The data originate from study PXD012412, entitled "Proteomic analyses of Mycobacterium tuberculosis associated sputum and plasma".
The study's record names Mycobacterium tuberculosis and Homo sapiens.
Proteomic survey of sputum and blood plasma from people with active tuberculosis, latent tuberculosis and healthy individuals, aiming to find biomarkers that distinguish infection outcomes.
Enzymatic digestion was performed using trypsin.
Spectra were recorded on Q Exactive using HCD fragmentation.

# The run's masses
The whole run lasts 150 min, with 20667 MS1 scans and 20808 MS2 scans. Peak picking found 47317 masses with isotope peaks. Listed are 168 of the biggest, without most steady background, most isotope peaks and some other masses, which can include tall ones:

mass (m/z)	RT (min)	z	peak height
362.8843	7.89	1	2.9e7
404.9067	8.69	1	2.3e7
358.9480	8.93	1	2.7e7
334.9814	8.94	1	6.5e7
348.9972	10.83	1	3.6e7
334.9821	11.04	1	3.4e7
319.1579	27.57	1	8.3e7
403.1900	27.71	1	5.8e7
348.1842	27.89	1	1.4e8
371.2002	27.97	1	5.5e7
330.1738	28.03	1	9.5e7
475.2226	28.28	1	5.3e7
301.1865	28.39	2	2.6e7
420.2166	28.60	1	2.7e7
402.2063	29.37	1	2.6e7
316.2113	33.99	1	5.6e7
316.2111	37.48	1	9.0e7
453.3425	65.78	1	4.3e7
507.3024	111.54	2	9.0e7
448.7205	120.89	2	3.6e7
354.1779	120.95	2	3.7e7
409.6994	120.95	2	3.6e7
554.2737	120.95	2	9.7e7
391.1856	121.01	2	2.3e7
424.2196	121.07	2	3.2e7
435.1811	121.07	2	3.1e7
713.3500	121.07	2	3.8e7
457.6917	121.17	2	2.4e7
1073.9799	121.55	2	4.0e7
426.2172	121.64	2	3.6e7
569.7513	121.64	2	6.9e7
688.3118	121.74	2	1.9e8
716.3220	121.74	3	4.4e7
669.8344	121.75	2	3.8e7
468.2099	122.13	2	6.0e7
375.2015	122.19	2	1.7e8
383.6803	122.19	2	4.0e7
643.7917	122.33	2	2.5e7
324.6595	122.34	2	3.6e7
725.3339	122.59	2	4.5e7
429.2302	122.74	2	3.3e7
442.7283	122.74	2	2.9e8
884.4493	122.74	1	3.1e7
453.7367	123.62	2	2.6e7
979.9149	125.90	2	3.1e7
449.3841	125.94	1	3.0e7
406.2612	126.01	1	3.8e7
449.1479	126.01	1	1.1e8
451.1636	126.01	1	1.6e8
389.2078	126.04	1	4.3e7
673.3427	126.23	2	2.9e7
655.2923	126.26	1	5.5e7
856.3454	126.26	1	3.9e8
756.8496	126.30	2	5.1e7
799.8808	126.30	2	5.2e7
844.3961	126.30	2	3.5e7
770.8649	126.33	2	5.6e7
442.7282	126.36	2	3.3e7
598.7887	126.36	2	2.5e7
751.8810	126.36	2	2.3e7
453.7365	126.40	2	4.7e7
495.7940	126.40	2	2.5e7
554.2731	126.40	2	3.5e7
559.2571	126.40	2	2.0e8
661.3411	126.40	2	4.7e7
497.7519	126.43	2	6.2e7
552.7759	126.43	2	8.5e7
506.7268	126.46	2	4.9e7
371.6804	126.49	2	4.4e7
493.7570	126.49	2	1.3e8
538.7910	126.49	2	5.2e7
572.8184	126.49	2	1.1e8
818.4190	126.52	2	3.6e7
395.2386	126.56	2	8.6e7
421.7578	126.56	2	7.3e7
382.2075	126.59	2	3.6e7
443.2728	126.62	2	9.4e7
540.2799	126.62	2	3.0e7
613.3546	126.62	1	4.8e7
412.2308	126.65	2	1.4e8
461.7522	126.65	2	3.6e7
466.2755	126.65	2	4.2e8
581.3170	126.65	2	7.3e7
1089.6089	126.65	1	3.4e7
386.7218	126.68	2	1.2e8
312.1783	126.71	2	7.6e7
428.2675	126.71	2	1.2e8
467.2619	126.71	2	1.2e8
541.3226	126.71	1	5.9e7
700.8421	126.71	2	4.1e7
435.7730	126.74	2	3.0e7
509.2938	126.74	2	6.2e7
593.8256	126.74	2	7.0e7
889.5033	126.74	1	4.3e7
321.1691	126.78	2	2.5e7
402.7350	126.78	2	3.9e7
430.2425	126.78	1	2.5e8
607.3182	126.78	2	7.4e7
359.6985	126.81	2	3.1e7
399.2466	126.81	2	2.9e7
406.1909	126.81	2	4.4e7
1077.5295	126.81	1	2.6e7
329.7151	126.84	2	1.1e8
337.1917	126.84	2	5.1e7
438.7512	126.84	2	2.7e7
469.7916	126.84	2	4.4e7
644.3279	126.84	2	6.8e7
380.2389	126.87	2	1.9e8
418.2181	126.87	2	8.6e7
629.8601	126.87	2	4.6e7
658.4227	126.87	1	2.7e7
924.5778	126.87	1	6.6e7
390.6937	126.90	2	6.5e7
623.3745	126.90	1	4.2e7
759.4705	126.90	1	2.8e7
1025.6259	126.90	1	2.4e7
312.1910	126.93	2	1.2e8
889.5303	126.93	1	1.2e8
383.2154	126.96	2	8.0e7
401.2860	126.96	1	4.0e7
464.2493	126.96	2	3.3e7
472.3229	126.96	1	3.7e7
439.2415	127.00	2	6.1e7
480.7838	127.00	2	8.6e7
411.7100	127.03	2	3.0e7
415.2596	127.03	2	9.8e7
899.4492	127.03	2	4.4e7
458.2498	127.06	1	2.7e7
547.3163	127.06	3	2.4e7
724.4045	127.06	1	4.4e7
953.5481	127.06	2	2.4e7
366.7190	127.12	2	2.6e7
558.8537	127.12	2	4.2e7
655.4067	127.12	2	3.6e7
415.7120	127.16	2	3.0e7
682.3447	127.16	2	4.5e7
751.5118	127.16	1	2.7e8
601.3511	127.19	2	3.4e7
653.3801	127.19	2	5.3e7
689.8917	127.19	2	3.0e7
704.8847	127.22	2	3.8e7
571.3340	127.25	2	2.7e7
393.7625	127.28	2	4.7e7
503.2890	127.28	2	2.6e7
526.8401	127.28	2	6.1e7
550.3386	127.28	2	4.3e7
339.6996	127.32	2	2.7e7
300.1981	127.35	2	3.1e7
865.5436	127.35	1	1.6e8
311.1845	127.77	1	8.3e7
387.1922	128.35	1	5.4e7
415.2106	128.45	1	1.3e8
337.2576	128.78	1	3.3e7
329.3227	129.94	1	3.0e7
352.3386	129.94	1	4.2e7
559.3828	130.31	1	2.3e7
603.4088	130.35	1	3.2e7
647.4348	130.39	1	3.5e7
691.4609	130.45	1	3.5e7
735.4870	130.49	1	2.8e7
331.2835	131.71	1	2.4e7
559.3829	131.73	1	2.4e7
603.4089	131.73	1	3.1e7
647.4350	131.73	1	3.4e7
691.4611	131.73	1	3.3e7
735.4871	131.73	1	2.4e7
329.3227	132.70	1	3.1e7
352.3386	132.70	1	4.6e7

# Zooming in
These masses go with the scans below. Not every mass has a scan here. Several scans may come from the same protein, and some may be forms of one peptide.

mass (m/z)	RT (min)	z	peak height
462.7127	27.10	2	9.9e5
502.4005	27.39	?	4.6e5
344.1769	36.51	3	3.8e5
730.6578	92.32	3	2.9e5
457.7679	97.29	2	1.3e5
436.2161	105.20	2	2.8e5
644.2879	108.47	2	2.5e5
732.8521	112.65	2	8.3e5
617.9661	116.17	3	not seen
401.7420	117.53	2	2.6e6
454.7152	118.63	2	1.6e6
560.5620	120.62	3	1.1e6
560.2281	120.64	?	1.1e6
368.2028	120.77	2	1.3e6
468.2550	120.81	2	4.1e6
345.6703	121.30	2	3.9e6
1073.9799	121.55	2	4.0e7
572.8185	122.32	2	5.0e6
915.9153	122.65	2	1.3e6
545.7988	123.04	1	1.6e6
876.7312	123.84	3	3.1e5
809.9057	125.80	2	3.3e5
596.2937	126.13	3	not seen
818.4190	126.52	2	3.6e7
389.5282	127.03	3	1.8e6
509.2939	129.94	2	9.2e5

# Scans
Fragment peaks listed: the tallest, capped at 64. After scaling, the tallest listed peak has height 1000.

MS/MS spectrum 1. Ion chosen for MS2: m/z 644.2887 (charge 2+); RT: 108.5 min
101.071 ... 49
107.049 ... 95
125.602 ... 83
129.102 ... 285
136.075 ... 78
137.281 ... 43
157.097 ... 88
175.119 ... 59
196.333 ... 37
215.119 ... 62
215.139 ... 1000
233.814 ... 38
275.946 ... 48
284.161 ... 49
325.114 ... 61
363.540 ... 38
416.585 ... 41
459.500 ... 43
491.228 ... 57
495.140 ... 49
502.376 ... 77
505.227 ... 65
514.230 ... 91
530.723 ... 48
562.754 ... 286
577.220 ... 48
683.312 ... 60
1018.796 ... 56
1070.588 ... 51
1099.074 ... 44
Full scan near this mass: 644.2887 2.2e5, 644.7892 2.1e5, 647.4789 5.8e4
Proposed peptide: LTDQM[Oxidation]TFMER - 45%
From: UDP-glucuronosyltransferase 2B7 (UGT2B7, P16662), if the peptide is right
Marked peaks: [(215.14, "b_2"), (683.31, "y_5"), (175.12, "y_1"), (101.07, "imm. Q")]

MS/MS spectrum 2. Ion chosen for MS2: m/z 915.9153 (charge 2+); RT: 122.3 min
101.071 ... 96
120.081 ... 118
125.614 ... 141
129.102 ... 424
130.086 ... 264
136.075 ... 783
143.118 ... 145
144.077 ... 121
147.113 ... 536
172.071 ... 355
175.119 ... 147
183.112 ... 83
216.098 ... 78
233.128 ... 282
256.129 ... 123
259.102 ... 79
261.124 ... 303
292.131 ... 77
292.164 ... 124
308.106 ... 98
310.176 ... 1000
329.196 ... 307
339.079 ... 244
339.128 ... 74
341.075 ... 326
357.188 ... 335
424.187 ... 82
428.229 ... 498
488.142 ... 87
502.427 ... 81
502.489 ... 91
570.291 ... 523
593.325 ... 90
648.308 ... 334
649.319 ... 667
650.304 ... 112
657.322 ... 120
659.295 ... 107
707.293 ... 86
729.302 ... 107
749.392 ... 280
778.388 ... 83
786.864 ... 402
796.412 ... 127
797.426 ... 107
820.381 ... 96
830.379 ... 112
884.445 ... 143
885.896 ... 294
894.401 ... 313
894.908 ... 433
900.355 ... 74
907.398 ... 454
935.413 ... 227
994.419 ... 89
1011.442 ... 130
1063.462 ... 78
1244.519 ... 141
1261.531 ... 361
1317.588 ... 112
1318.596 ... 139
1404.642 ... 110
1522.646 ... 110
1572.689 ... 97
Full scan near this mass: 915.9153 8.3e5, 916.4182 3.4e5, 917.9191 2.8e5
Proposed peptide: [Carbamyl]-QSPASPERDYSPYYK - 90%
From: Keratin, type I cytoskeletal 13 (KRT13, P13646) (or a close relative), a common contaminant
Marked peaks: [(310.18, "y_2"), (136.08, "imm. Y"), (147.11, "y_1"), (570.29, "y_4"), (907.40, "parent-17^2"), (129.10, "y_1-18"), (786.86, "y_13^2"), (1261.53, "b_11"), (172.07, "b_1"), (261.12, "internal PY"), (233.13, "internal PY-28"), (130.09, "y_1-17"), (935.41, "y_7"), (1244.52, "b_11-17"), (1318.60, "y_10 isotope"), (1011.44, "b_9"), (292.16, "y_2-18"), (256.13, "internal SPA"), (144.08, "a_1"), (657.32, "y_5"), (830.38, "y_14^2"), (650.30, "y_10-18^2"), (1317.59, "y_10"), (1404.64, "y_11"), (659.30, "y_10^2"), (820.38, "y_6"), (101.07, "imm. Q"), (994.42, "b_9-17"), (424.19, "internal PYY"), (259.10, "b_2"), (339.13, "b_3-17")]

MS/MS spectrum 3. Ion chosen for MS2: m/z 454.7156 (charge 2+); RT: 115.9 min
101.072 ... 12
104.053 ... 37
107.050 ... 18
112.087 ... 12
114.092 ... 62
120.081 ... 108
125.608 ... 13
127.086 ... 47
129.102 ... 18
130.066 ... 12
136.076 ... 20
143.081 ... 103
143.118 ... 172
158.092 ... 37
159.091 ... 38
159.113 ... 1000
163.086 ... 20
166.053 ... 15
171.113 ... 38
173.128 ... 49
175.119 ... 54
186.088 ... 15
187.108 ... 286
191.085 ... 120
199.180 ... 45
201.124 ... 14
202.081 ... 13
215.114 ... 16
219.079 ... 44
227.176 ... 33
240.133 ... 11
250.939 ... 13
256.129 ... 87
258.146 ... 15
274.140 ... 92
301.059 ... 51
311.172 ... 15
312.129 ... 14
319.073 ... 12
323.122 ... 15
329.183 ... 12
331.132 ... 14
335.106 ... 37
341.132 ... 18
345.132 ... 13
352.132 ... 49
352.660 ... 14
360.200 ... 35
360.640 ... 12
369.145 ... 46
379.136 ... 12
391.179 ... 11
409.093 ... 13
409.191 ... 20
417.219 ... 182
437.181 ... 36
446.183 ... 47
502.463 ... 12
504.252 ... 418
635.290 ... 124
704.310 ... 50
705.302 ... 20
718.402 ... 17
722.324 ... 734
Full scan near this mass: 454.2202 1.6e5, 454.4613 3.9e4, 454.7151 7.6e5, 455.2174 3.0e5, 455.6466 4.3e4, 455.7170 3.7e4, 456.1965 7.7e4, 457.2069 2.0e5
Proposed peptide: SVSMSGGAGR - 99%
From: Keratin, type II cytoskeletal 4 (KRT4, P19013) (or a close relative), a common contaminant
Marked peaks: [(159.11, "a_2"), (722.32, "y_8"), (504.25, "y_6"), (187.11, "b_2"), (417.22, "y_5"), (635.29, "y_7"), (191.09, "internal SM-28"), (274.14, "b_3"), (256.13, "b_3-18"), (175.12, "y_1"), (704.31, "y_8-18"), (219.08, "internal SM"), (104.05, "imm. M"), (158.09, "y_1-17"), (360.20, "y_4"), (705.30, "y_8-17"), (215.11, "y_2-17"), (186.09, "internal GGA"), (352.66, "y_8-18^2"), (202.08, "internal SGG"), (112.09, "imm. R-17")]

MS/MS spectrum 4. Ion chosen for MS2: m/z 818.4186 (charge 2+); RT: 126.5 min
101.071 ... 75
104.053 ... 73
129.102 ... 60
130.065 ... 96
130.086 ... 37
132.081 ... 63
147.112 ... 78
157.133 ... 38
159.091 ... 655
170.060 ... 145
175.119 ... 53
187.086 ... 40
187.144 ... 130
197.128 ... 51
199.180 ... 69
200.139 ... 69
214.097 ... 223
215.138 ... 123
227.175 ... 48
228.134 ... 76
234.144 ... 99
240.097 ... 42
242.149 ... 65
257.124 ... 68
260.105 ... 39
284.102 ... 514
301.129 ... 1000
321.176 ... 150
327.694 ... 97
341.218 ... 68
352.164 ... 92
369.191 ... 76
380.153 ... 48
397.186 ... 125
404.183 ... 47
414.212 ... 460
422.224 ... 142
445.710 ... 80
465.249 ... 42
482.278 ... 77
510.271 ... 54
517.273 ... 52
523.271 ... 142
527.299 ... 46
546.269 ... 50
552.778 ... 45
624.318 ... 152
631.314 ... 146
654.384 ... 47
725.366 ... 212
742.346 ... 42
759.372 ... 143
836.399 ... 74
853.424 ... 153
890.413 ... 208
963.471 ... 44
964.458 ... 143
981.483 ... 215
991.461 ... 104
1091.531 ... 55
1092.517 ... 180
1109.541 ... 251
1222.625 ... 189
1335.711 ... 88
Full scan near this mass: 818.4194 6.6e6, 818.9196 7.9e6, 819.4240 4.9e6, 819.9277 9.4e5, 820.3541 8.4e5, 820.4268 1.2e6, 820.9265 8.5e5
Proposed peptide: WNLLQQQTTTTSSK - 99%
From: Keratin, type II cytoskeletal 4 (KRT4, P19013) (or a close relative), a common contaminant
Marked peaks: [(301.13, "b_2"), (159.09, "imm. W"), (284.10, "b_2-17"), (414.21, "b_3"), (1109.54, "y_10"), (981.48, "y_9"), (725.37, "y_7"), (1222.63, "y_11"), (1092.52, "y_10-17"), (853.42, "y_8"), (624.32, "y_6"), (321.18, "y_3"), (964.46, "y_9-17"), (523.27, "y_5"), (422.22, "y_4"), (397.19, "b_3-17"), (234.14, "y_2"), (1335.71, "y_12"), (147.11, "y_1"), (228.13, "internal NL"), (101.07, "imm. Q"), (836.40, "y_8-17"), (199.18, "internal LL-28"), (200.14, "internal NL-28"), (257.12, "internal QQ"), (341.22, "internal NLL"), (242.15, "internal LQ"), (129.10, "y_1-18"), (1091.53, "y_10-18"), (510.27, "b_4-17"), (546.27, "y_10-18^2"), (227.18, "internal LL"), (527.30, "b_4"), (963.47, "y_9-18"), (130.09, "y_1-17")]

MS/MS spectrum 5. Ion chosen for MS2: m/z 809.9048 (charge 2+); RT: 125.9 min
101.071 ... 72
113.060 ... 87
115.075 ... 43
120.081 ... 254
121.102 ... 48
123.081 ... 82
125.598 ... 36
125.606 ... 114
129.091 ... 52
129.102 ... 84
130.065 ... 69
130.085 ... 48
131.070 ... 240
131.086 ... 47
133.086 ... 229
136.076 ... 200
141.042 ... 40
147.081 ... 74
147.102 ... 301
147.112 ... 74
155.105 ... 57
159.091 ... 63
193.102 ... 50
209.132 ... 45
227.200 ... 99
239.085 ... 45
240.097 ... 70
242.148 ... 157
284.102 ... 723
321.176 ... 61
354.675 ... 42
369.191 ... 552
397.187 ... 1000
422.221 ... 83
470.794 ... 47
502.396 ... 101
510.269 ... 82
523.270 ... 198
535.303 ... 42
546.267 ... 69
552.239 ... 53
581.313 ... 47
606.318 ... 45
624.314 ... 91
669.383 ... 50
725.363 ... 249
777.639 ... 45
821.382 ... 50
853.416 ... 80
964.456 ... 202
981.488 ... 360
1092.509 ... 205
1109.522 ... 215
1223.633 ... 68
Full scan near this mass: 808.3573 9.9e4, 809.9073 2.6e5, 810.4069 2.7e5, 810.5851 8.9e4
Against scan 4, this peptide measures about 17.03 Da lighter. The peaks in common include scan 4's y_3, y_4, y_5, y_6, y_7, y_8, y_9 and y_10. Shifted by that mass: that scan's b_2 to 284.10, b_3 to 397.19, b_4 to 510.27.
Proposed peptide: WN[Ammonia-loss]LLQQQTTTTSSK - 70%
From: Keratin, type II cytoskeletal 4 (KRT4, P19013) (or a close relative), a common contaminant, if the peptide is right
Marked peaks: [(397.19, "b_3"), (284.10, "b_2"), (369.19, "a_3"), (981.49, "y_9"), (725.36, "y_7"), (1109.52, "y_10"), (1092.51, "y_10-17"), (964.46, "y_9-17"), (523.27, "y_5"), (242.15, "internal LQ"), (624.31, "y_6"), (129.10, "y_1-18"), (422.22, "y_4"), (510.27, "b_4"), (853.42, "y_8"), (147.11, "y_1"), (101.07, "imm. Q"), (546.27, "y_10-18^2"), (159.09, "imm. W"), (321.18, "y_3"), (130.09, "y_1-17"), (354.68, "y_7-17^2")]

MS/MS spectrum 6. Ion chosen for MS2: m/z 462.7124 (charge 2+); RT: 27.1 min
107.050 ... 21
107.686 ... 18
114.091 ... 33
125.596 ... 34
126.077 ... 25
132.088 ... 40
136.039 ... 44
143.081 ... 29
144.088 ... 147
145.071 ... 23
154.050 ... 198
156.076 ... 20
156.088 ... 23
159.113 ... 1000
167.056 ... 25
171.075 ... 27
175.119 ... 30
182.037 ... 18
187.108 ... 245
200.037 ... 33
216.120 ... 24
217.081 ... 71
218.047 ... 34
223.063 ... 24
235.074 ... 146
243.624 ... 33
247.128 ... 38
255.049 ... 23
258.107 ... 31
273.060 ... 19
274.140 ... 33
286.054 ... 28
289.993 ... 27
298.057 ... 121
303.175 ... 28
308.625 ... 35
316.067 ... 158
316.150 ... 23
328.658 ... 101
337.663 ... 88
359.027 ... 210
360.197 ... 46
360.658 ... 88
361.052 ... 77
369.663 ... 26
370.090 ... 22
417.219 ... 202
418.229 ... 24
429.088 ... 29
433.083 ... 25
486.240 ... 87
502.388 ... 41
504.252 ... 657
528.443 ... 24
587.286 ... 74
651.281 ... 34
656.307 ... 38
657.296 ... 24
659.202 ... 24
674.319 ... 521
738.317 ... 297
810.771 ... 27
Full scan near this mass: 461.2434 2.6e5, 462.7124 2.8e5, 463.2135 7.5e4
Relative to scan 3, the neutral mass is about 15.99 Da heavier. Shared peaks include scan 3's b_2, b_3, y_1, y_4, y_5 and y_6. Shifted by that mass: that scan's y_7 to 651.28, y_8 to 738.32.
Proposed peptide: SVSM[Oxidation]SGGAGR - 99%
From: Keratin, type II cytoskeletal 4 (KRT4, P19013) (or a close relative), a common contaminant
Marked peaks: [(159.11, "a_2"), (504.25, "y_6"), (674.32, "y_8-64"), (738.32, "y_8"), (187.11, "b_2"), (417.22, "y_5"), (235.07, "internal SM[Oxidation]"), (337.66, "y_8-64^2"), (360.66, "y_8-18^2"), (486.24, "y_6-18"), (587.29, "y_7-64"), (360.20, "y_4"), (651.28, "y_7"), (274.14, "b_3"), (243.62, "y_6-18^2"), (175.12, "y_1"), (303.18, "y_3"), (369.66, "y_8^2")]

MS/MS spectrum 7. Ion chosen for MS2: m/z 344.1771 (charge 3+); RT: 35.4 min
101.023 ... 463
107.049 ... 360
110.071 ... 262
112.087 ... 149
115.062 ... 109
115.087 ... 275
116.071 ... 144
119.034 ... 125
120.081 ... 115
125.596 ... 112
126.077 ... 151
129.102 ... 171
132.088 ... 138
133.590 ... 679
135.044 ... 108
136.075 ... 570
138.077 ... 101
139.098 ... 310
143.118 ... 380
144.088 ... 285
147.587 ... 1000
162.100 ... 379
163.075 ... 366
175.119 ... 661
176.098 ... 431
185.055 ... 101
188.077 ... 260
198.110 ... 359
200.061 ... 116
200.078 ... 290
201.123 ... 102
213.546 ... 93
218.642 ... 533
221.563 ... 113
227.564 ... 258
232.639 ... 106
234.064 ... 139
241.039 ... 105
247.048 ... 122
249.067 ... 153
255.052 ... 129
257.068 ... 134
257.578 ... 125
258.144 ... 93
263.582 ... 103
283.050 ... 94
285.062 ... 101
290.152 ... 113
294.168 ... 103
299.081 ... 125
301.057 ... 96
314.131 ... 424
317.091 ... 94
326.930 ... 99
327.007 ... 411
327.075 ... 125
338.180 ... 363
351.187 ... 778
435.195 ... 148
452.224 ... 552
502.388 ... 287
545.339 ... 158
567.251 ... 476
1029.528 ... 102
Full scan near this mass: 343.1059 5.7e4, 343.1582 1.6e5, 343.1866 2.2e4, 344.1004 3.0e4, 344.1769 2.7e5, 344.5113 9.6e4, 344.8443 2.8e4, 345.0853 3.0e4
Proposed peptide: RHGLDNYR - 99%
From: Lysozyme C (LYZ, P00698, Gallus gallus), a common contaminant
Marked peaks: [(147.59, "b_2^2"), (351.19, "b_3"), (175.12, "y_1"), (136.08, "imm. Y"), (452.22, "y_3"), (567.25, "y_4"), (176.10, "b_3^2"), (338.18, "y_2"), (110.07, "imm. H"), (112.09, "imm. R-17"), (435.20, "y_3-17"), (290.15, "b_5^2"), (232.64, "b_4^2"), (294.17, "b_2")]

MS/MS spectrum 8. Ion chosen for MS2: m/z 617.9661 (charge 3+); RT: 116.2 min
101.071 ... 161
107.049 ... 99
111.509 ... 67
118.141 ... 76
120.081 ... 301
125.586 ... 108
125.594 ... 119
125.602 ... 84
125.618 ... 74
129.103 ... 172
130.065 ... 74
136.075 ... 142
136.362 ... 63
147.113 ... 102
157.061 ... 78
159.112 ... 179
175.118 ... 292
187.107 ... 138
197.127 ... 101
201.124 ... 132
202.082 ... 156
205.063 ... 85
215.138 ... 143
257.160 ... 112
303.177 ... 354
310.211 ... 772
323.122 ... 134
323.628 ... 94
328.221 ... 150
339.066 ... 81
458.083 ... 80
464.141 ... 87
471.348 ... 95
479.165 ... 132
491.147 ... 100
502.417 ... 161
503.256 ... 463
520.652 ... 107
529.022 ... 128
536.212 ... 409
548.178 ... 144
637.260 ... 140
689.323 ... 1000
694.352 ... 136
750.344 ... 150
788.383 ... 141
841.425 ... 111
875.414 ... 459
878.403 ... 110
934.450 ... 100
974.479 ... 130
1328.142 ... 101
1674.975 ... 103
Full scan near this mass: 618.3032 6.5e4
Proposed peptide: KQC[Trioxidation]QTLQVSVADAEQR - 85%
From: Keratin, type II cytoskeletal 4 (KRT4, P19013) (or a close relative), a common contaminant
Marked peaks: [(689.32, "y_6"), (503.26, "y_4"), (875.41, "y_8"), (536.21, "b_4"), (303.18, "y_2"), (120.08, "b_2-18^2"), (175.12, "y_1"), (159.11, "internal VS-28"), (101.07, "imm. Q"), (750.34, "b_6"), (215.14, "internal TL"), (788.38, "y_7"), (637.26, "b_5"), (187.11, "internal VS"), (974.48, "y_9"), (257.16, "b_2"), (878.40, "b_7"), (197.13, "internal TL-18")]

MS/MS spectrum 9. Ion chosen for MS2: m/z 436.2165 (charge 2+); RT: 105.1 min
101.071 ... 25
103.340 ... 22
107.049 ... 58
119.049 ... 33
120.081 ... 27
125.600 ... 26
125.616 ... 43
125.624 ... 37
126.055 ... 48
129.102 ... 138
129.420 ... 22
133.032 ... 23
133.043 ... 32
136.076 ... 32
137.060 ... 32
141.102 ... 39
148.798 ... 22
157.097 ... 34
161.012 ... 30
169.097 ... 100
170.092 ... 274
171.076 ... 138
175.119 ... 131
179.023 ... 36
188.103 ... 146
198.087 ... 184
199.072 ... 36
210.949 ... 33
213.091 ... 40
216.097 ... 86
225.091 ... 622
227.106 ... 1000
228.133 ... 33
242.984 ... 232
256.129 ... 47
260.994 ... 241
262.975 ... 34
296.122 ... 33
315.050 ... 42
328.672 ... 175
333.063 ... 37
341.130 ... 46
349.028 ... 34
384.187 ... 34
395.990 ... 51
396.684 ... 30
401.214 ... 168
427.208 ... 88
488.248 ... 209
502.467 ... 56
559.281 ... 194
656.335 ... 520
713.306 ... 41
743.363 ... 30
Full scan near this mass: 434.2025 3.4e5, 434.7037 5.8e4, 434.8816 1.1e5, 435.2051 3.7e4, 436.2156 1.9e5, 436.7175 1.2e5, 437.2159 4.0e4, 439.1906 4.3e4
Proposed peptide: QSPASPER - 99%
From: Keratin, type I cytoskeletal 13 (KRT13, P13646) (or a close relative), a common contaminant
Marked peaks: [(656.34, "y_6"), (488.25, "y_4"), (559.28, "y_5"), (198.09, "b_2-18"), (328.67, "y_6^2"), (401.21, "y_3"), (188.10, "a_2"), (175.12, "y_1"), (427.21, "parent-18^2"), (216.10, "b_2"), (256.13, "internal SPA"), (199.07, "b_2-17"), (384.19, "b_4"), (296.12, "b_3-17"), (743.36, "y_7"), (101.07, "a_1")]

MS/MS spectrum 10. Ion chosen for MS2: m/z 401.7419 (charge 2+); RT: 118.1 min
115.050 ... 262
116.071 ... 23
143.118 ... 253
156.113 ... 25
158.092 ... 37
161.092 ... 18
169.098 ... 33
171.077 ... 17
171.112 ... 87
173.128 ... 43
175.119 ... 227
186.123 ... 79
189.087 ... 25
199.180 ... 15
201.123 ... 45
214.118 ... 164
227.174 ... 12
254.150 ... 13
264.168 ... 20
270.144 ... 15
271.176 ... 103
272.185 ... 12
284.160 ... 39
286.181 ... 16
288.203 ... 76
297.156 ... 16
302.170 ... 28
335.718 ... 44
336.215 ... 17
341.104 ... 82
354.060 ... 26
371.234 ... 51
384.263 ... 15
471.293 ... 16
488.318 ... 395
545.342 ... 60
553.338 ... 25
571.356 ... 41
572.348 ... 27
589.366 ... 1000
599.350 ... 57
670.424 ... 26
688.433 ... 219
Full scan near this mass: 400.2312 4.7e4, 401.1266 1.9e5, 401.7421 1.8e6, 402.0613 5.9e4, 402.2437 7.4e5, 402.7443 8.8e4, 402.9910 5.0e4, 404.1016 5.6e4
Proposed peptide: NVTLLSR - 80% / NVTLSLR - 10% / NVITSLR - 5%
From: Glutamyl aminopeptidase (ENPEP, Q07075), if the peptide is right
Marked peaks (top candidate): [(589.37, "y_5"), (488.32, "y_4"), (175.12, "y_1"), (688.43, "y_6"), (214.12, "b_2"), (186.12, "a_2"), (201.12, "internal VT"), (335.72, "y_6-18^2"), (173.13, "internal VT-28"), (571.36, "y_5-18"), (158.09, "y_1-17"), (670.42, "y_6-18"), (297.16, "b_3-18"), (471.29, "y_4-17"), (286.18, "y_5-18^2"), (199.18, "internal LL-28"), (227.17, "internal LL")]

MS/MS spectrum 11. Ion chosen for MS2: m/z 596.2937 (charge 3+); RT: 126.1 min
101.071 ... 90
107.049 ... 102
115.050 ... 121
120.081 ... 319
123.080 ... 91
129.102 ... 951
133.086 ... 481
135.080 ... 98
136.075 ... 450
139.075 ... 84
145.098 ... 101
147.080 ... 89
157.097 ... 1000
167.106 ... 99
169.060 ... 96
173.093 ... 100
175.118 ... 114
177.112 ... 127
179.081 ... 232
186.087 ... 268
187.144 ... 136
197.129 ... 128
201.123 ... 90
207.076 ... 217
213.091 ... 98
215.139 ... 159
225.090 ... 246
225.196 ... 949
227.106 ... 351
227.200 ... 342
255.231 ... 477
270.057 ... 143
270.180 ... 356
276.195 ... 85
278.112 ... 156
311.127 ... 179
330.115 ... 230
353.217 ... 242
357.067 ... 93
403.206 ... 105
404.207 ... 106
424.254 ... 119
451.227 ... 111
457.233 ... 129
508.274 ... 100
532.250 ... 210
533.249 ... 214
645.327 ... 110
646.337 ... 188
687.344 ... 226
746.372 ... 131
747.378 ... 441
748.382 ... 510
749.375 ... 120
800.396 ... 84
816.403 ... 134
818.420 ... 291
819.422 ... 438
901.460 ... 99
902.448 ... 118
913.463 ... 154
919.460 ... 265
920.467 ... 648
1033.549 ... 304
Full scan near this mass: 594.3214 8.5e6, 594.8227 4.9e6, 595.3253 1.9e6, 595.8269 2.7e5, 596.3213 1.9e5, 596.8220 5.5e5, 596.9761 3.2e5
Proposed peptide: unknown

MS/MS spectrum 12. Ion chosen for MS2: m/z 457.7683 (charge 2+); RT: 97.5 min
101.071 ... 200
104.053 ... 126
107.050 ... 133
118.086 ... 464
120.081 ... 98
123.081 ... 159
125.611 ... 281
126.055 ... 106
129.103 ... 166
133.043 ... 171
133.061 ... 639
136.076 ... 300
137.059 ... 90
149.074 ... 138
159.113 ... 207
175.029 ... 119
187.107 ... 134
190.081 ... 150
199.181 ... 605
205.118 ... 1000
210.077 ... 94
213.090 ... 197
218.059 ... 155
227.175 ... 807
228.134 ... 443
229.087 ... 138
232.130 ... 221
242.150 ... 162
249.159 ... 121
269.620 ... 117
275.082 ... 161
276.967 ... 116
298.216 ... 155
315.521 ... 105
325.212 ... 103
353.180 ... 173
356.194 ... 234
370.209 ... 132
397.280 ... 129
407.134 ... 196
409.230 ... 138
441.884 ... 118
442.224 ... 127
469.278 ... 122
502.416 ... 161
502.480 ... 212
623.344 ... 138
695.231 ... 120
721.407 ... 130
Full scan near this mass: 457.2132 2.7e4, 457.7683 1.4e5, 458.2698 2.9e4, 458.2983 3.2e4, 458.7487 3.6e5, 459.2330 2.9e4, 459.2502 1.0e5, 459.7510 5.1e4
Proposed peptide: VQQLQISV - 98%
From: Keratin, type II cytoskeletal 4 (KRT4, P19013) (or a close relative), a common contaminant
Marked peaks: [(205.12, "y_2"), (118.09, "y_1"), (228.13, "b_2"), (356.19, "b_3"), (101.07, "imm. Q"), (187.11, "y_2-18"), (370.21, "internal QQL"), (469.28, "b_4")]

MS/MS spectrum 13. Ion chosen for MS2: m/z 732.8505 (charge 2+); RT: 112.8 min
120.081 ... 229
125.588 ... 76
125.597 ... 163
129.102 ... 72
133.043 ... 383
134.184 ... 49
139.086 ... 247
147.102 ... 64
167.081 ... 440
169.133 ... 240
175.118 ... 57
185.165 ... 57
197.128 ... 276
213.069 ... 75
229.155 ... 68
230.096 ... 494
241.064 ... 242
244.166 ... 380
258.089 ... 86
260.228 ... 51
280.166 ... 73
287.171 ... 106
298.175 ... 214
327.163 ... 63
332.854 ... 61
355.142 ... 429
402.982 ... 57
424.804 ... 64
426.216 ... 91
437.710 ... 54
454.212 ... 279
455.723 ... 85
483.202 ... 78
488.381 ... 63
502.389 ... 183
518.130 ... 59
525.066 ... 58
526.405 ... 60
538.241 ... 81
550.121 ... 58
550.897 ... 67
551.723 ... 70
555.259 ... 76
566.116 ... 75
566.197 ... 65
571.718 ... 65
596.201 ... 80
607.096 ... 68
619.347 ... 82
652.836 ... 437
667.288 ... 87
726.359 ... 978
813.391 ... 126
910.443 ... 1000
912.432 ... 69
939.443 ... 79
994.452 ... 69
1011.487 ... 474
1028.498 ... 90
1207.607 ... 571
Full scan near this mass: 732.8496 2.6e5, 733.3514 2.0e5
Proposed peptide: C[Carbamidomethyl]PPVTPSPPC[Carbamidomethyl]QPK - 99%
From: Small proline-rich protein 2E (SPRR2E, P22531) (or a close relative)
Marked peaks: [(910.44, "y_8"), (726.36, "y_6"), (1207.61, "y_11"), (230.10, "a_2"), (1011.49, "y_9"), (652.84, "y_12^2"), (355.14, "b_3"), (133.04, "a_1"), (244.17, "y_2"), (454.21, "b_4"), (197.13, "internal PV"), (169.13, "internal PV-28"), (298.18, "internal PVT"), (813.39, "y_7"), (426.22, "a_4"), (667.29, "internal PSPPC[Carbamidomethyl]Q"), (258.09, "b_2"), (455.72, "y_8^2"), (483.20, "internal PPC[Carbamidomethyl]Q"), (555.26, "b_5"), (280.17, "internal PVT-18"), (129.10, "y_1-18"), (994.45, "y_9-17")]

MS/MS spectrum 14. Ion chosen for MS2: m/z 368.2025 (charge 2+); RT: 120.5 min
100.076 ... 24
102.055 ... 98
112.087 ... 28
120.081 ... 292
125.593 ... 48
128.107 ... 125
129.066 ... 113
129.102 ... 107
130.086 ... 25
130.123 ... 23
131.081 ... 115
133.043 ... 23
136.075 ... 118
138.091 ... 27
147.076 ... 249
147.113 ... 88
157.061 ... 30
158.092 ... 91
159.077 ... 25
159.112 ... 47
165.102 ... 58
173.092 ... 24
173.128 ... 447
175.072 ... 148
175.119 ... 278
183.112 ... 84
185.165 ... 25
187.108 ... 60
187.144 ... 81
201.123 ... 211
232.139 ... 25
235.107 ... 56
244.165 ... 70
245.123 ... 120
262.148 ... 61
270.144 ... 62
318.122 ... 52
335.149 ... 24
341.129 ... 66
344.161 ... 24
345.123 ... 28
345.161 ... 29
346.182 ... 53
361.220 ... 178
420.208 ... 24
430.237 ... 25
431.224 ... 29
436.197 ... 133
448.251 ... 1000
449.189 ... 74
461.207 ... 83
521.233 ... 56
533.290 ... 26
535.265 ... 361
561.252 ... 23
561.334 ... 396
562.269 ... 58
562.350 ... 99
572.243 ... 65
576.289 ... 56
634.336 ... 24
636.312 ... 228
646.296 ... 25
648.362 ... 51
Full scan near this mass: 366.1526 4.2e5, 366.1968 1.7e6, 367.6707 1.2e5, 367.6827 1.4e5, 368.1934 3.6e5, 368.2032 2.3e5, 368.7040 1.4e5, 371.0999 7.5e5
Proposed peptide: SSISVSR - 99%
From: Keratin, type II cytoskeletal 6C (KRT6C, P48668) (or a close relative), a common contaminant
Marked peaks: [(448.25, "y_4"), (561.33, "y_5"), (175.12, "y_1"), (147.08, "a_2"), (361.22, "y_3"), (175.07, "b_2"), (245.12, "y_2-17"), (158.09, "y_1-17"), (270.14, "b_3-18"), (262.15, "y_2"), (648.36, "y_6"), (157.06, "b_2-18"), (431.22, "y_4-17"), (112.09, "imm. R-17"), (430.24, "y_4-18")]

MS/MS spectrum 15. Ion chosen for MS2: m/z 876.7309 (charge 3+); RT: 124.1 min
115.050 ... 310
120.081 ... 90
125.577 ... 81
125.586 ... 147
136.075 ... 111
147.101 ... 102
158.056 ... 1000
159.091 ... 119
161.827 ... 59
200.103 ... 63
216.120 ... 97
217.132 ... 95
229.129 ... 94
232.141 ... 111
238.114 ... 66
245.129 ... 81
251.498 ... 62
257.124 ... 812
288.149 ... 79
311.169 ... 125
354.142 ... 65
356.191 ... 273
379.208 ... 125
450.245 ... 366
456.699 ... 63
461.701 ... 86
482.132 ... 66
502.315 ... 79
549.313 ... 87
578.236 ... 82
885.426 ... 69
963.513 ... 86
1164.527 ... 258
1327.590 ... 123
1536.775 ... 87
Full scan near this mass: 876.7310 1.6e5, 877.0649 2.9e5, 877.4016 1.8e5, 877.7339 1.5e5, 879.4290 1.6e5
Proposed peptide: [Carbamyl]-NVVDGQPFTNWYDNGSNQVAFGR - 40%
From: Alpha-amylase 1A (AMY1A, P0DUB6) (or a close relative), if the peptide is right
Marked peaks: [(158.06, "b_1"), (257.12, "b_2"), (450.25, "y_4"), (356.19, "b_3"), (1164.53, "y_11"), (379.21, "y_3"), (1327.59, "y_12"), (159.09, "imm. W"), (232.14, "y_2"), (136.08, "imm. Y"), (217.13, "internal PF-28"), (229.13, "a_2"), (120.08, "imm. F"), (549.31, "y_5"), (245.13, "internal PF")]

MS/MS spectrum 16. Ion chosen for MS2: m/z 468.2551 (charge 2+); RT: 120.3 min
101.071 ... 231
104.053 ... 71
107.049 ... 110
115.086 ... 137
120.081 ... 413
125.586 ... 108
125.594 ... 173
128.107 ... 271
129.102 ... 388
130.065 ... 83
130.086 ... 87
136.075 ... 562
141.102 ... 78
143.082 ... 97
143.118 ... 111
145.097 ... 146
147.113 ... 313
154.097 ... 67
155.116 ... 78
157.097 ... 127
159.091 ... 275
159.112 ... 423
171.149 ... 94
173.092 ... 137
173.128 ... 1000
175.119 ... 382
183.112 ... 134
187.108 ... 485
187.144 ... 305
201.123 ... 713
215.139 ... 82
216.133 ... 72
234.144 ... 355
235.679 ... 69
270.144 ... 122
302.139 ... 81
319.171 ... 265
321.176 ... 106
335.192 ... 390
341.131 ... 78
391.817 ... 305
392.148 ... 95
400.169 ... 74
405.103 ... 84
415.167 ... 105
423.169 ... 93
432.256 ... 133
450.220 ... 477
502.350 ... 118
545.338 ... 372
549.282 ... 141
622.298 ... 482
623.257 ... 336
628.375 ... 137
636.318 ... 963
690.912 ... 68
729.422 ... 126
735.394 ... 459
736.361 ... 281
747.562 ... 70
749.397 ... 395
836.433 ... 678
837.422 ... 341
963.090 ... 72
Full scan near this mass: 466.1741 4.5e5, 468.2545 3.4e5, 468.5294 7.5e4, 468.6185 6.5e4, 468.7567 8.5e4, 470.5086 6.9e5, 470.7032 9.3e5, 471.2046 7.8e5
Proposed peptide: VTITADKST - 99%
From: Immunoglobulin heavy variable 1-69 (IGHV1-69, P01742)
Marked peaks: [(173.13, "a_2"), (201.12, "b_2"), (836.43, "y_8"), (622.30, "y_6"), (450.22, "y_4"), (735.39, "y_7"), (335.19, "y_3"), (183.11, "b_2-18"), (729.42, "b_7")]

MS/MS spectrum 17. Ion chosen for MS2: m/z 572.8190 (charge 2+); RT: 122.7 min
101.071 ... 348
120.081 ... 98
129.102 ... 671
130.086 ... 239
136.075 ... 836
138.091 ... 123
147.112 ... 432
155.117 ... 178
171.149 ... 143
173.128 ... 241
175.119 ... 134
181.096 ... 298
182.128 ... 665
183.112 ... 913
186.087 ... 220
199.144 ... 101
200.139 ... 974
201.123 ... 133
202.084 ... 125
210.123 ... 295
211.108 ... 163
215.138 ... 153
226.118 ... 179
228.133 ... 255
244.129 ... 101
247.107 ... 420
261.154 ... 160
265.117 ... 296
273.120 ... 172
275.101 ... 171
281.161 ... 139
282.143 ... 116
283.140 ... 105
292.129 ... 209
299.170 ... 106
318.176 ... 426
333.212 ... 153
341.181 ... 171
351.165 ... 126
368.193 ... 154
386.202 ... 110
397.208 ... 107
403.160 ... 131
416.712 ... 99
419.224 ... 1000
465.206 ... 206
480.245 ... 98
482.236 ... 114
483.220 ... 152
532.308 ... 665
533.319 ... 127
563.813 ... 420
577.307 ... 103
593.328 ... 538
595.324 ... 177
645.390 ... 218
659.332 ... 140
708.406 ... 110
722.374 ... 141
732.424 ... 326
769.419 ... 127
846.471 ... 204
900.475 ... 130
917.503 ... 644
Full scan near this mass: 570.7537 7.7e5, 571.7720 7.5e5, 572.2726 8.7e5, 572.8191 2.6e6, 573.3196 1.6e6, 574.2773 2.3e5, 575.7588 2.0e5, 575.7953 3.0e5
Proposed peptide: QVANSIITGNK - 99%
From: Transmembrane protease serine 11B (TMPRSS11B, Q86T26)
Marked peaks: [(419.22, "y_4"), (200.14, "a_2"), (183.11, "internal SI-18"), (129.10, "y_1-18"), (532.31, "y_5"), (917.50, "y_9"), (147.11, "y_1"), (318.18, "y_3"), (563.81, "parent-18^2"), (101.07, "a_1"), (732.42, "y_7"), (210.12, "b_2-18"), (228.13, "b_2"), (173.13, "internal SI-28"), (130.09, "y_1-17"), (186.09, "internal AN"), (645.39, "y_6"), (846.47, "y_8"), (595.32, "b_6-18"), (273.12, "internal ANS"), (211.11, "b_2-17"), (261.15, "y_2"), (215.14, "internal IT"), (483.22, "b_5-17"), (281.16, "b_3-18"), (201.12, "internal SI"), (900.48, "y_9-17"), (202.08, "internal NS"), (282.14, "b_3-17"), (482.24, "b_5-18"), (708.41, "b_7-18"), (386.20, "internal ANSI"), (299.17, "b_3"), (244.13, "y_2-17")]

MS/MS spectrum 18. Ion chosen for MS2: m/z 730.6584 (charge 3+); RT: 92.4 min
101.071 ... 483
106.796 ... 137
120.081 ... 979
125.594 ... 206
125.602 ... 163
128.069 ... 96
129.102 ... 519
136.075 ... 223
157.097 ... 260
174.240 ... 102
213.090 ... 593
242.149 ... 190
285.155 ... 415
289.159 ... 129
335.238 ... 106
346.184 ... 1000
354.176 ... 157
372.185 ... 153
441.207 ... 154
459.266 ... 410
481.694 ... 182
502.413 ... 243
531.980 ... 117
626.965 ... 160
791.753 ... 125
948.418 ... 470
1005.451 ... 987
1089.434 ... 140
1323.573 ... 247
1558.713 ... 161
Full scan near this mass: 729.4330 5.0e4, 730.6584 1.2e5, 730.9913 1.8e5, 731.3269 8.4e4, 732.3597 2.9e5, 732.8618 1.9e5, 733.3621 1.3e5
Proposed peptide: [Carbamyl]-LQSSSASYGGGFGGGSC[Carbamidomethyl]QLGGGR - 40%
From: Keratin, type I cytoskeletal 13 (KRT13, P13646) (or a close relative), a common contaminant, if the peptide is right
Marked peaks: [(346.18, "y_4"), (1005.45, "y_11"), (120.08, "imm. F"), (129.10, "a_1"), (101.07, "imm. Q"), (948.42, "y_10"), (285.16, "b_2"), (459.27, "y_5"), (157.10, "b_1"), (1323.57, "y_15"), (136.08, "imm. Y"), (242.15, "internal QL"), (354.18, "b_3-18"), (441.21, "b_4-18"), (372.19, "b_3"), (289.16, "y_3")]

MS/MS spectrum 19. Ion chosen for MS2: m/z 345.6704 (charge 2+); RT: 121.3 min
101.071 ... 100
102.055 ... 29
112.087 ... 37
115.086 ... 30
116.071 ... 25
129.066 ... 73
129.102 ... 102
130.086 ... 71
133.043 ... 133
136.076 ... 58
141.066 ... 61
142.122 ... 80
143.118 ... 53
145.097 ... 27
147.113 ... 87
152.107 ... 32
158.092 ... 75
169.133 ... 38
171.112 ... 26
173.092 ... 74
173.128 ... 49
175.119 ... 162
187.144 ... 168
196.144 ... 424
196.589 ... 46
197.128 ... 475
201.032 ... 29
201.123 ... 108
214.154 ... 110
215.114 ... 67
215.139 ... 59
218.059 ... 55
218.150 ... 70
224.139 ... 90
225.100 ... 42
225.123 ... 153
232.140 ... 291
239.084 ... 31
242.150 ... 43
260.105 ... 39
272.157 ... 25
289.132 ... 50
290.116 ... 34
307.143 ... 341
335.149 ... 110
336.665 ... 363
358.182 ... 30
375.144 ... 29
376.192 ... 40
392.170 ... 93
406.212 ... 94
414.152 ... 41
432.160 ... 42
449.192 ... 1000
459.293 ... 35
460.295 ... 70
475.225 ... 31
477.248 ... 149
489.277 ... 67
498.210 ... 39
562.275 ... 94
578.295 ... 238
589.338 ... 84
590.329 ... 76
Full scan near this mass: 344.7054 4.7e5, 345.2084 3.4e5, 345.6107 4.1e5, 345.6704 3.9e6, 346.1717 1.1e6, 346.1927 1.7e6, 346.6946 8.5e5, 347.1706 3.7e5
Proposed peptide: AGVAGC[Carbamidomethyl]R - 95%
From: Actin-related protein T3 (ACTRT3, Q9BYD9)
Marked peaks: [(336.67, "parent-18^2"), (175.12, "y_1"), (133.04, "imm. C(cam)"), (335.15, "y_2"), (101.07, "a_2"), (562.28, "y_5"), (392.17, "y_3"), (158.09, "y_1-17"), (129.07, "b_2"), (498.21, "b_6-18"), (112.09, "imm. R-17"), (375.14, "y_3-17")]

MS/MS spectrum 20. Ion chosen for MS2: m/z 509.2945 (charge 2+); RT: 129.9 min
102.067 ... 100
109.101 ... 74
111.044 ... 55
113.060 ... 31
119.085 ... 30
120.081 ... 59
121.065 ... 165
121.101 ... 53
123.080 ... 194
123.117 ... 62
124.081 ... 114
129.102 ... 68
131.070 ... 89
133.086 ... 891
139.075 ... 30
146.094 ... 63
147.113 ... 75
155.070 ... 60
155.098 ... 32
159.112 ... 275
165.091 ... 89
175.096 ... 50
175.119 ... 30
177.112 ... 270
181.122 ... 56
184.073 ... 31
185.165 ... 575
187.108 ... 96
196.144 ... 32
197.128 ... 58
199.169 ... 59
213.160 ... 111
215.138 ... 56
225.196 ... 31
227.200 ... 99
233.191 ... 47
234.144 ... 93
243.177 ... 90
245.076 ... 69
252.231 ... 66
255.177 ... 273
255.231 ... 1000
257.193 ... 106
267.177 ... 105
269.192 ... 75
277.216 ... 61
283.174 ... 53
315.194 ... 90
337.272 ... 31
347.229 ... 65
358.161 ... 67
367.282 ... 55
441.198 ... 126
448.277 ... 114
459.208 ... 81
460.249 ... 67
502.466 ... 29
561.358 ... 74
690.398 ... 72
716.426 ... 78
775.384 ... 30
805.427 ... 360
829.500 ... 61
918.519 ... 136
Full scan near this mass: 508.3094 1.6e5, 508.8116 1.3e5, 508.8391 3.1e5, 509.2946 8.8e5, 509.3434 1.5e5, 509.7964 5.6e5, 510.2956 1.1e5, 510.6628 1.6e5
Proposed peptide: VLDELTLSK - 99%
From: Keratin, type I cytoskeletal 13 (KRT13, P13646) (or a close relative), a common contaminant
Marked peaks: [(185.17, "a_2"), (805.43, "y_7"), (918.52, "y_8"), (448.28, "y_4"), (213.16, "b_2"), (234.14, "y_2"), (459.21, "internal DELT"), (147.11, "y_1"), (561.36, "y_5"), (690.40, "y_6"), (129.10, "y_1-18"), (358.16, "internal LDE"), (347.23, "y_3")]

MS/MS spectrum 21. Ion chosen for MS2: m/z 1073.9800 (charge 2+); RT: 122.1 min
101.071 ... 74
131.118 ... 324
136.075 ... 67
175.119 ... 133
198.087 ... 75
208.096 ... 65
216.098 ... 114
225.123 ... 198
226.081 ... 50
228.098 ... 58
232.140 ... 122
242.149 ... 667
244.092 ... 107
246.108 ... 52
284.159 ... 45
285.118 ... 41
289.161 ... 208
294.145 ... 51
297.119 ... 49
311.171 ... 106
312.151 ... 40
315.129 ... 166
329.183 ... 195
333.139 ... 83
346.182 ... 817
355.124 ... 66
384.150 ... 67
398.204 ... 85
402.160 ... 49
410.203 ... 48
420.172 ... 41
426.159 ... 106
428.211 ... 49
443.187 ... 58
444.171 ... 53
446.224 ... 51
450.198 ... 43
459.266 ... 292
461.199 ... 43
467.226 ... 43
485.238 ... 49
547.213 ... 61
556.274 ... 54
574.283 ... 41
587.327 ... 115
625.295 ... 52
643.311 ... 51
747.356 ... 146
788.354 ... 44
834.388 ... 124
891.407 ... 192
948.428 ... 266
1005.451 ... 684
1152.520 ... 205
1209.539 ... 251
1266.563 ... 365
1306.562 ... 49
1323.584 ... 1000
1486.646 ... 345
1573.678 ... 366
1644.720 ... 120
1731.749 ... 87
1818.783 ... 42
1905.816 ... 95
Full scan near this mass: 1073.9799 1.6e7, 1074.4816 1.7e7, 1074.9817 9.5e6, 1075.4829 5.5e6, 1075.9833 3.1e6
Proposed peptide: LQSSSASYGGGFGGGSC[Carbamidomethyl]QLGGGR - 99%
From: Keratin, type I cytoskeletal 13 (KRT13, P13646) (or a close relative), a common contaminant
Marked peaks: [(1323.58, "y_15"), (346.18, "y_4"), (1005.45, "y_11"), (242.15, "b_2"), (1573.68, "y_17"), (1266.56, "y_14"), (1486.65, "y_16"), (459.27, "y_5"), (948.43, "y_10"), (1209.54, "y_13"), (289.16, "y_3"), (1152.52, "y_12"), (225.12, "b_2-17"), (329.18, "b_3"), (891.41, "y_9"), (747.36, "y_7"), (175.12, "y_1"), (834.39, "y_8"), (232.14, "y_2"), (1644.72, "y_18"), (587.33, "y_6"), (216.10, "internal QS"), (311.17, "b_3-18"), (1905.82, "y_21"), (1731.75, "y_19"), (398.20, "b_4-18"), (333.14, "internal SSSA"), (198.09, "internal QS-18"), (101.07, "imm. Q"), (136.08, "imm. Y"), (228.10, "internal SSA-18"), (556.27, "b_6-18"), (246.11, "internal SSA"), (485.24, "b_5-18"), (1306.56, "y_15-17"), (1818.78, "y_20"), (574.28, "b_6")]

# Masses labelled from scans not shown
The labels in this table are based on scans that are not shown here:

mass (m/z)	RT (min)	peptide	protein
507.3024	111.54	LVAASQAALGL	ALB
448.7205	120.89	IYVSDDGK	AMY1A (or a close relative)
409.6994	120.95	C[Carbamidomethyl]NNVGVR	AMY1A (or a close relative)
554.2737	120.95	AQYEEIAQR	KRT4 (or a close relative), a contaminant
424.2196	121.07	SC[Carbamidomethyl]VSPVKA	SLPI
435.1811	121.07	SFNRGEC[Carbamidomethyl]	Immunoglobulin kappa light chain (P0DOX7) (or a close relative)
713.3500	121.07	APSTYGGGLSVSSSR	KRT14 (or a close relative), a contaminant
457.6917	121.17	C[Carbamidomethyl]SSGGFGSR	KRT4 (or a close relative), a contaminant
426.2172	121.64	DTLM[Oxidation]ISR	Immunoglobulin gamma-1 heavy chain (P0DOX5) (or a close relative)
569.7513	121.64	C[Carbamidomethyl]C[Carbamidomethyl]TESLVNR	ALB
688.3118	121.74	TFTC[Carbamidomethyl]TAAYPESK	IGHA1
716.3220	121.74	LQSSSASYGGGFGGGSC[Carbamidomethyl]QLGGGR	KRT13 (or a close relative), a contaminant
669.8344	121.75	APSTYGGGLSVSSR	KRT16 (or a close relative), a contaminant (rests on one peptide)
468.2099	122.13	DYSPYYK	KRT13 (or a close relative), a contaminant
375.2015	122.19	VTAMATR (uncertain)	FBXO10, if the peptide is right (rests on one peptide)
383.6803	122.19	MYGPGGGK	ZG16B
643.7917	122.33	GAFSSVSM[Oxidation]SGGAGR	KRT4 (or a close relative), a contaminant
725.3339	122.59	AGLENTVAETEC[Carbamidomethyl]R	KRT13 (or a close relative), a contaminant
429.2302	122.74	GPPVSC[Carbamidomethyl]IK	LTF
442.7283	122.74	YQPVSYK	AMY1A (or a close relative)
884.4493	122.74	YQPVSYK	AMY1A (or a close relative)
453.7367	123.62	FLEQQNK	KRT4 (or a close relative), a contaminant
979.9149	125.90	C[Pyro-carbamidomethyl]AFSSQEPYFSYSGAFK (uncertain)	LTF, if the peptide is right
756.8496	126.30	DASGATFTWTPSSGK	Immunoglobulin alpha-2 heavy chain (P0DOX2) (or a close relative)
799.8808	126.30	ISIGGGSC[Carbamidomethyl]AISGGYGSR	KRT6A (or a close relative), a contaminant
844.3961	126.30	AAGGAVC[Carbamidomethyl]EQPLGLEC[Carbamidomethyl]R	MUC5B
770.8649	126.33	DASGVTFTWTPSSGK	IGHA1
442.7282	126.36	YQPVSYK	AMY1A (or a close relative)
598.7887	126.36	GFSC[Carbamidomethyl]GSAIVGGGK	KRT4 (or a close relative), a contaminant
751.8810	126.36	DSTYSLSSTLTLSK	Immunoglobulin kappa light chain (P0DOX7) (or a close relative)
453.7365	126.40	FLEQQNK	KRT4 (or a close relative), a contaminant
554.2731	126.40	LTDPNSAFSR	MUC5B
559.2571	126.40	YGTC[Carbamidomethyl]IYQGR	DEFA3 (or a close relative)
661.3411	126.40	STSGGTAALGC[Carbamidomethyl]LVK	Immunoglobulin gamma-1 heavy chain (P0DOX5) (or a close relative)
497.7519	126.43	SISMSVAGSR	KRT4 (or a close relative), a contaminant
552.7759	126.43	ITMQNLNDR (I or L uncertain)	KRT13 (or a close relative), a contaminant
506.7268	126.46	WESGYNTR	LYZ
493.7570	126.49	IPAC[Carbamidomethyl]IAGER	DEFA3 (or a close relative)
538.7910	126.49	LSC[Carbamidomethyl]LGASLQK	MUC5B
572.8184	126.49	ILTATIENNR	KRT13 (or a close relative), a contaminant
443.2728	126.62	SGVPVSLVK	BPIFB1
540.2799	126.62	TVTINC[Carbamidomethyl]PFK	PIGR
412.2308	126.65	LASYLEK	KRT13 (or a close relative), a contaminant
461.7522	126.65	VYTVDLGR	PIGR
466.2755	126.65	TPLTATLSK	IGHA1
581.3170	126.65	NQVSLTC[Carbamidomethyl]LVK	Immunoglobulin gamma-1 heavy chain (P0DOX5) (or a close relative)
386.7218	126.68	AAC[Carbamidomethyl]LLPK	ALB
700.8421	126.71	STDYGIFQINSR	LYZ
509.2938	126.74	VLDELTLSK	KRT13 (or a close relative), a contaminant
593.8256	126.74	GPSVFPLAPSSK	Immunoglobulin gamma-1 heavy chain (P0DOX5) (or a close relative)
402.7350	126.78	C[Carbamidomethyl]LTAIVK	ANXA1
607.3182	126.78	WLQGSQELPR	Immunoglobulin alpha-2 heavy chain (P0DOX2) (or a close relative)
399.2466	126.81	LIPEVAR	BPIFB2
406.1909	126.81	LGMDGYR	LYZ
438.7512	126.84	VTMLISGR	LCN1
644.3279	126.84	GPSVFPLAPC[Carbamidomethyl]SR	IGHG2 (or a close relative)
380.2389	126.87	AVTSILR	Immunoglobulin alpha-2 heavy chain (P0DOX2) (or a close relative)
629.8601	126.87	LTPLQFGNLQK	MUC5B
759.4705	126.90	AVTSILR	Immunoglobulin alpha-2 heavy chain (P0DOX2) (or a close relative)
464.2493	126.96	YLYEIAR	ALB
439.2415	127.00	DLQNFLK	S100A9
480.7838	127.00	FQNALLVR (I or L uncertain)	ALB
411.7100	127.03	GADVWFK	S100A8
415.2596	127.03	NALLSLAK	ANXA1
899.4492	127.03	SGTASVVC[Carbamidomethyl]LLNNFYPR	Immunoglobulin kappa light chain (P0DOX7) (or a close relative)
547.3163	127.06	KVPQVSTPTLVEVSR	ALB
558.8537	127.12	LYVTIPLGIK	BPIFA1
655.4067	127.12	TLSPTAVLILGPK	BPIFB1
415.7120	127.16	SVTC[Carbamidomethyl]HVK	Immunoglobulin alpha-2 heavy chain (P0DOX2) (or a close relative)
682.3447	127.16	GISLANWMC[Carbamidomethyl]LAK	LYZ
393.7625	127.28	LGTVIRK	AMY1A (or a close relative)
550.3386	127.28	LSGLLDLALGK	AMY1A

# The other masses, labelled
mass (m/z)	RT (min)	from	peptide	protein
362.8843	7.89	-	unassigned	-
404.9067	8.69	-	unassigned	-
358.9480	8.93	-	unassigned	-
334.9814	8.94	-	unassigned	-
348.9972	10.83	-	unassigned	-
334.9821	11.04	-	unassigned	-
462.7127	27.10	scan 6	SVSM[Oxidation]SGGAGR	KRT4 (or a close relative), a contaminant
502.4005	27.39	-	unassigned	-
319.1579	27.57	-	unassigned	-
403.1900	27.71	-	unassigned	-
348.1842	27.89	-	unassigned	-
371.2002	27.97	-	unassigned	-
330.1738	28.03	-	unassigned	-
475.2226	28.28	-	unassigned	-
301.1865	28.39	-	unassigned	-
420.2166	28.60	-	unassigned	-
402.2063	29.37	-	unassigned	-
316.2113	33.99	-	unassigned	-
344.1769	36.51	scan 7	RHGLDNYR	LYZ of Gallus gallus, a contaminant
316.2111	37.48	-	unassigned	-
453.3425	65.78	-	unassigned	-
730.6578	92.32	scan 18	[Carbamyl]-LQSSSASYGGGFGGGSC[Carbamidomethyl]QLGGGR (only a guess)	KRT13 (or a close relative), a contaminant, if the peptide is right
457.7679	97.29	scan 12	VQQLQISV	KRT4 (or a close relative), a contaminant
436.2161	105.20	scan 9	QSPASPER	KRT13 (or a close relative), a contaminant
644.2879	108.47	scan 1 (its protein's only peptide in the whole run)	LTDQM[Oxidation]TFMER (only a guess)	UGT2B7, if the peptide is right (rests on one peptide)
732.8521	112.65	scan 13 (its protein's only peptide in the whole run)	C[Carbamidomethyl]PPVTPSPPC[Carbamidomethyl]QPK	SPRR2E (or a close relative) (rests on one peptide)
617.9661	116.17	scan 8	KQC[Trioxidation]QTLQVSVADAEQR	KRT4 (or a close relative), a contaminant
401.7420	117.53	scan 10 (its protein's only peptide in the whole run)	NVTLLSR (uncertain)	ENPEP, if the peptide is right (rests on one peptide)
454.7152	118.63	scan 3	SVSMSGGAGR	KRT4 (or a close relative), a contaminant
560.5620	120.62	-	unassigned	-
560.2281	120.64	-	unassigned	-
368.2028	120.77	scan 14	SSISVSR	KRT6C (or a close relative), a contaminant
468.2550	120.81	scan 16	VTITADKST	IGHV1-69
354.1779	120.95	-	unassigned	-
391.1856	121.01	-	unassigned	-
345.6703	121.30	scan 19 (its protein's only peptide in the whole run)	AGVAGC[Carbamidomethyl]R	ACTRT3 (rests on one peptide)
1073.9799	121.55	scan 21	LQSSSASYGGGFGGGSC[Carbamidomethyl]QLGGGR	KRT13 (or a close relative), a contaminant
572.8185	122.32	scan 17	QVANSIITGNK	TMPRSS11B
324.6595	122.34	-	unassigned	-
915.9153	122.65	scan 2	[Carbamyl]-QSPASPERDYSPYYK	KRT13 (or a close relative), a contaminant
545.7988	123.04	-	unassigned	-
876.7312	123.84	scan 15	[Carbamyl]-NVVDGQPFTNWYDNGSNQVAFGR (only a guess)	AMY1A (or a close relative), if the peptide is right
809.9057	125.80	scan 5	WN[Ammonia-loss]LLQQQTTTTSSK (uncertain)	KRT4 (or a close relative), a contaminant, if the peptide is right
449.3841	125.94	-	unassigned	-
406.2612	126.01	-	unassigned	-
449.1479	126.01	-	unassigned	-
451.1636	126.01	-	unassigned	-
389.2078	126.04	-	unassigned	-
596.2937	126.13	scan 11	unassigned	-
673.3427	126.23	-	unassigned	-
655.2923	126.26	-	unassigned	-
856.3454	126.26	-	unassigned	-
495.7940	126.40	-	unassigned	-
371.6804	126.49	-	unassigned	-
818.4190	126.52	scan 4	WNLLQQQTTTTSSK	KRT4 (or a close relative), a contaminant
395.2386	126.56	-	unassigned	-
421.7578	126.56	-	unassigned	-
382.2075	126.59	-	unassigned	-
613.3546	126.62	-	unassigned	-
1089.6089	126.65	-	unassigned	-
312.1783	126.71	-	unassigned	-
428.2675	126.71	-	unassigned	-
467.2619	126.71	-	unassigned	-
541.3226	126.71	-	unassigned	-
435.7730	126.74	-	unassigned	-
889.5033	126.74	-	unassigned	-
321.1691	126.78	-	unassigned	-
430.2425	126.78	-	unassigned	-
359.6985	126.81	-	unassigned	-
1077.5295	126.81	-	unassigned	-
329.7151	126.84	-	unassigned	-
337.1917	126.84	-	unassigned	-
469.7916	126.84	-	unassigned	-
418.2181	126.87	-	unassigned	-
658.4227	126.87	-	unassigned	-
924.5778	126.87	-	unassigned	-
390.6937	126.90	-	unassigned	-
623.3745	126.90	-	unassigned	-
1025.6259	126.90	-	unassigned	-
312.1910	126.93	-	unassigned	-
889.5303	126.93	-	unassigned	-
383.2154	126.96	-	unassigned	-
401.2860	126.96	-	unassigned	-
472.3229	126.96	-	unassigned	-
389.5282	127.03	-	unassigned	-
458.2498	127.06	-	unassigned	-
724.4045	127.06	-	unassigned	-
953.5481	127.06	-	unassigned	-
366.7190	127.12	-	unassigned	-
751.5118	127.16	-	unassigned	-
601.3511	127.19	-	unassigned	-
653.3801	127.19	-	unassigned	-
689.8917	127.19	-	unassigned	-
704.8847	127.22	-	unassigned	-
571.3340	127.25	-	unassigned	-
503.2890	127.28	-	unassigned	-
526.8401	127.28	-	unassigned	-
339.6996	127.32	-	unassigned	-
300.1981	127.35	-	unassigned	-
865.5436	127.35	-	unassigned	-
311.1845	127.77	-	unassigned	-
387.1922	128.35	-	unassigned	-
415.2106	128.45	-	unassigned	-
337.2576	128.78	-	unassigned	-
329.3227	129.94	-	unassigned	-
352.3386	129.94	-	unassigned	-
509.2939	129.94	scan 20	VLDELTLSK	KRT13 (or a close relative), a contaminant
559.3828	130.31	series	likely a PEG-type polymer or detergent, one of a series with steps of C2H4O	-
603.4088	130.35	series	likely a PEG-type polymer or detergent, one of a series with steps of C2H4O	-
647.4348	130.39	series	likely a PEG-type polymer or detergent, one of a series with steps of C2H4O	-
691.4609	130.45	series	likely a PEG-type polymer or detergent, one of a series with steps of C2H4O	-
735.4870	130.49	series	likely a PEG-type polymer or detergent, one of a series with steps of C2H4O	-
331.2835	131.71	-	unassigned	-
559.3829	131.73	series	likely a PEG-type polymer or detergent, one of a series with steps of C2H4O	-
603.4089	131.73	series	likely a PEG-type polymer or detergent, one of a series with steps of C2H4O	-
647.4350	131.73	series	likely a PEG-type polymer or detergent, one of a series with steps of C2H4O	-
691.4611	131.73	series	likely a PEG-type polymer or detergent, one of a series with steps of C2H4O	-
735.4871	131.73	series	likely a PEG-type polymer or detergent, one of a series with steps of C2H4O	-
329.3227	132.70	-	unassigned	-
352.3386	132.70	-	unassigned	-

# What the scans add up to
- Scans 2, 9, 20 and 21: 4 peptides of Keratin, type I cytoskeletal 13 (KRT13, P13646), a common contaminant. These scans cover residues 5-27, 143-157 and 214-222 of its 458 residues. Scan 18 may belong here too.
- Scans 3, 4, 6, 8 and 12: 4 peptides of Keratin, type II cytoskeletal 4 (KRT4, P19013), a common contaminant. These scans cover residues 32-41, 169-182, 334-341 and 374-389 of its 520 residues. Scan 5 may belong here too.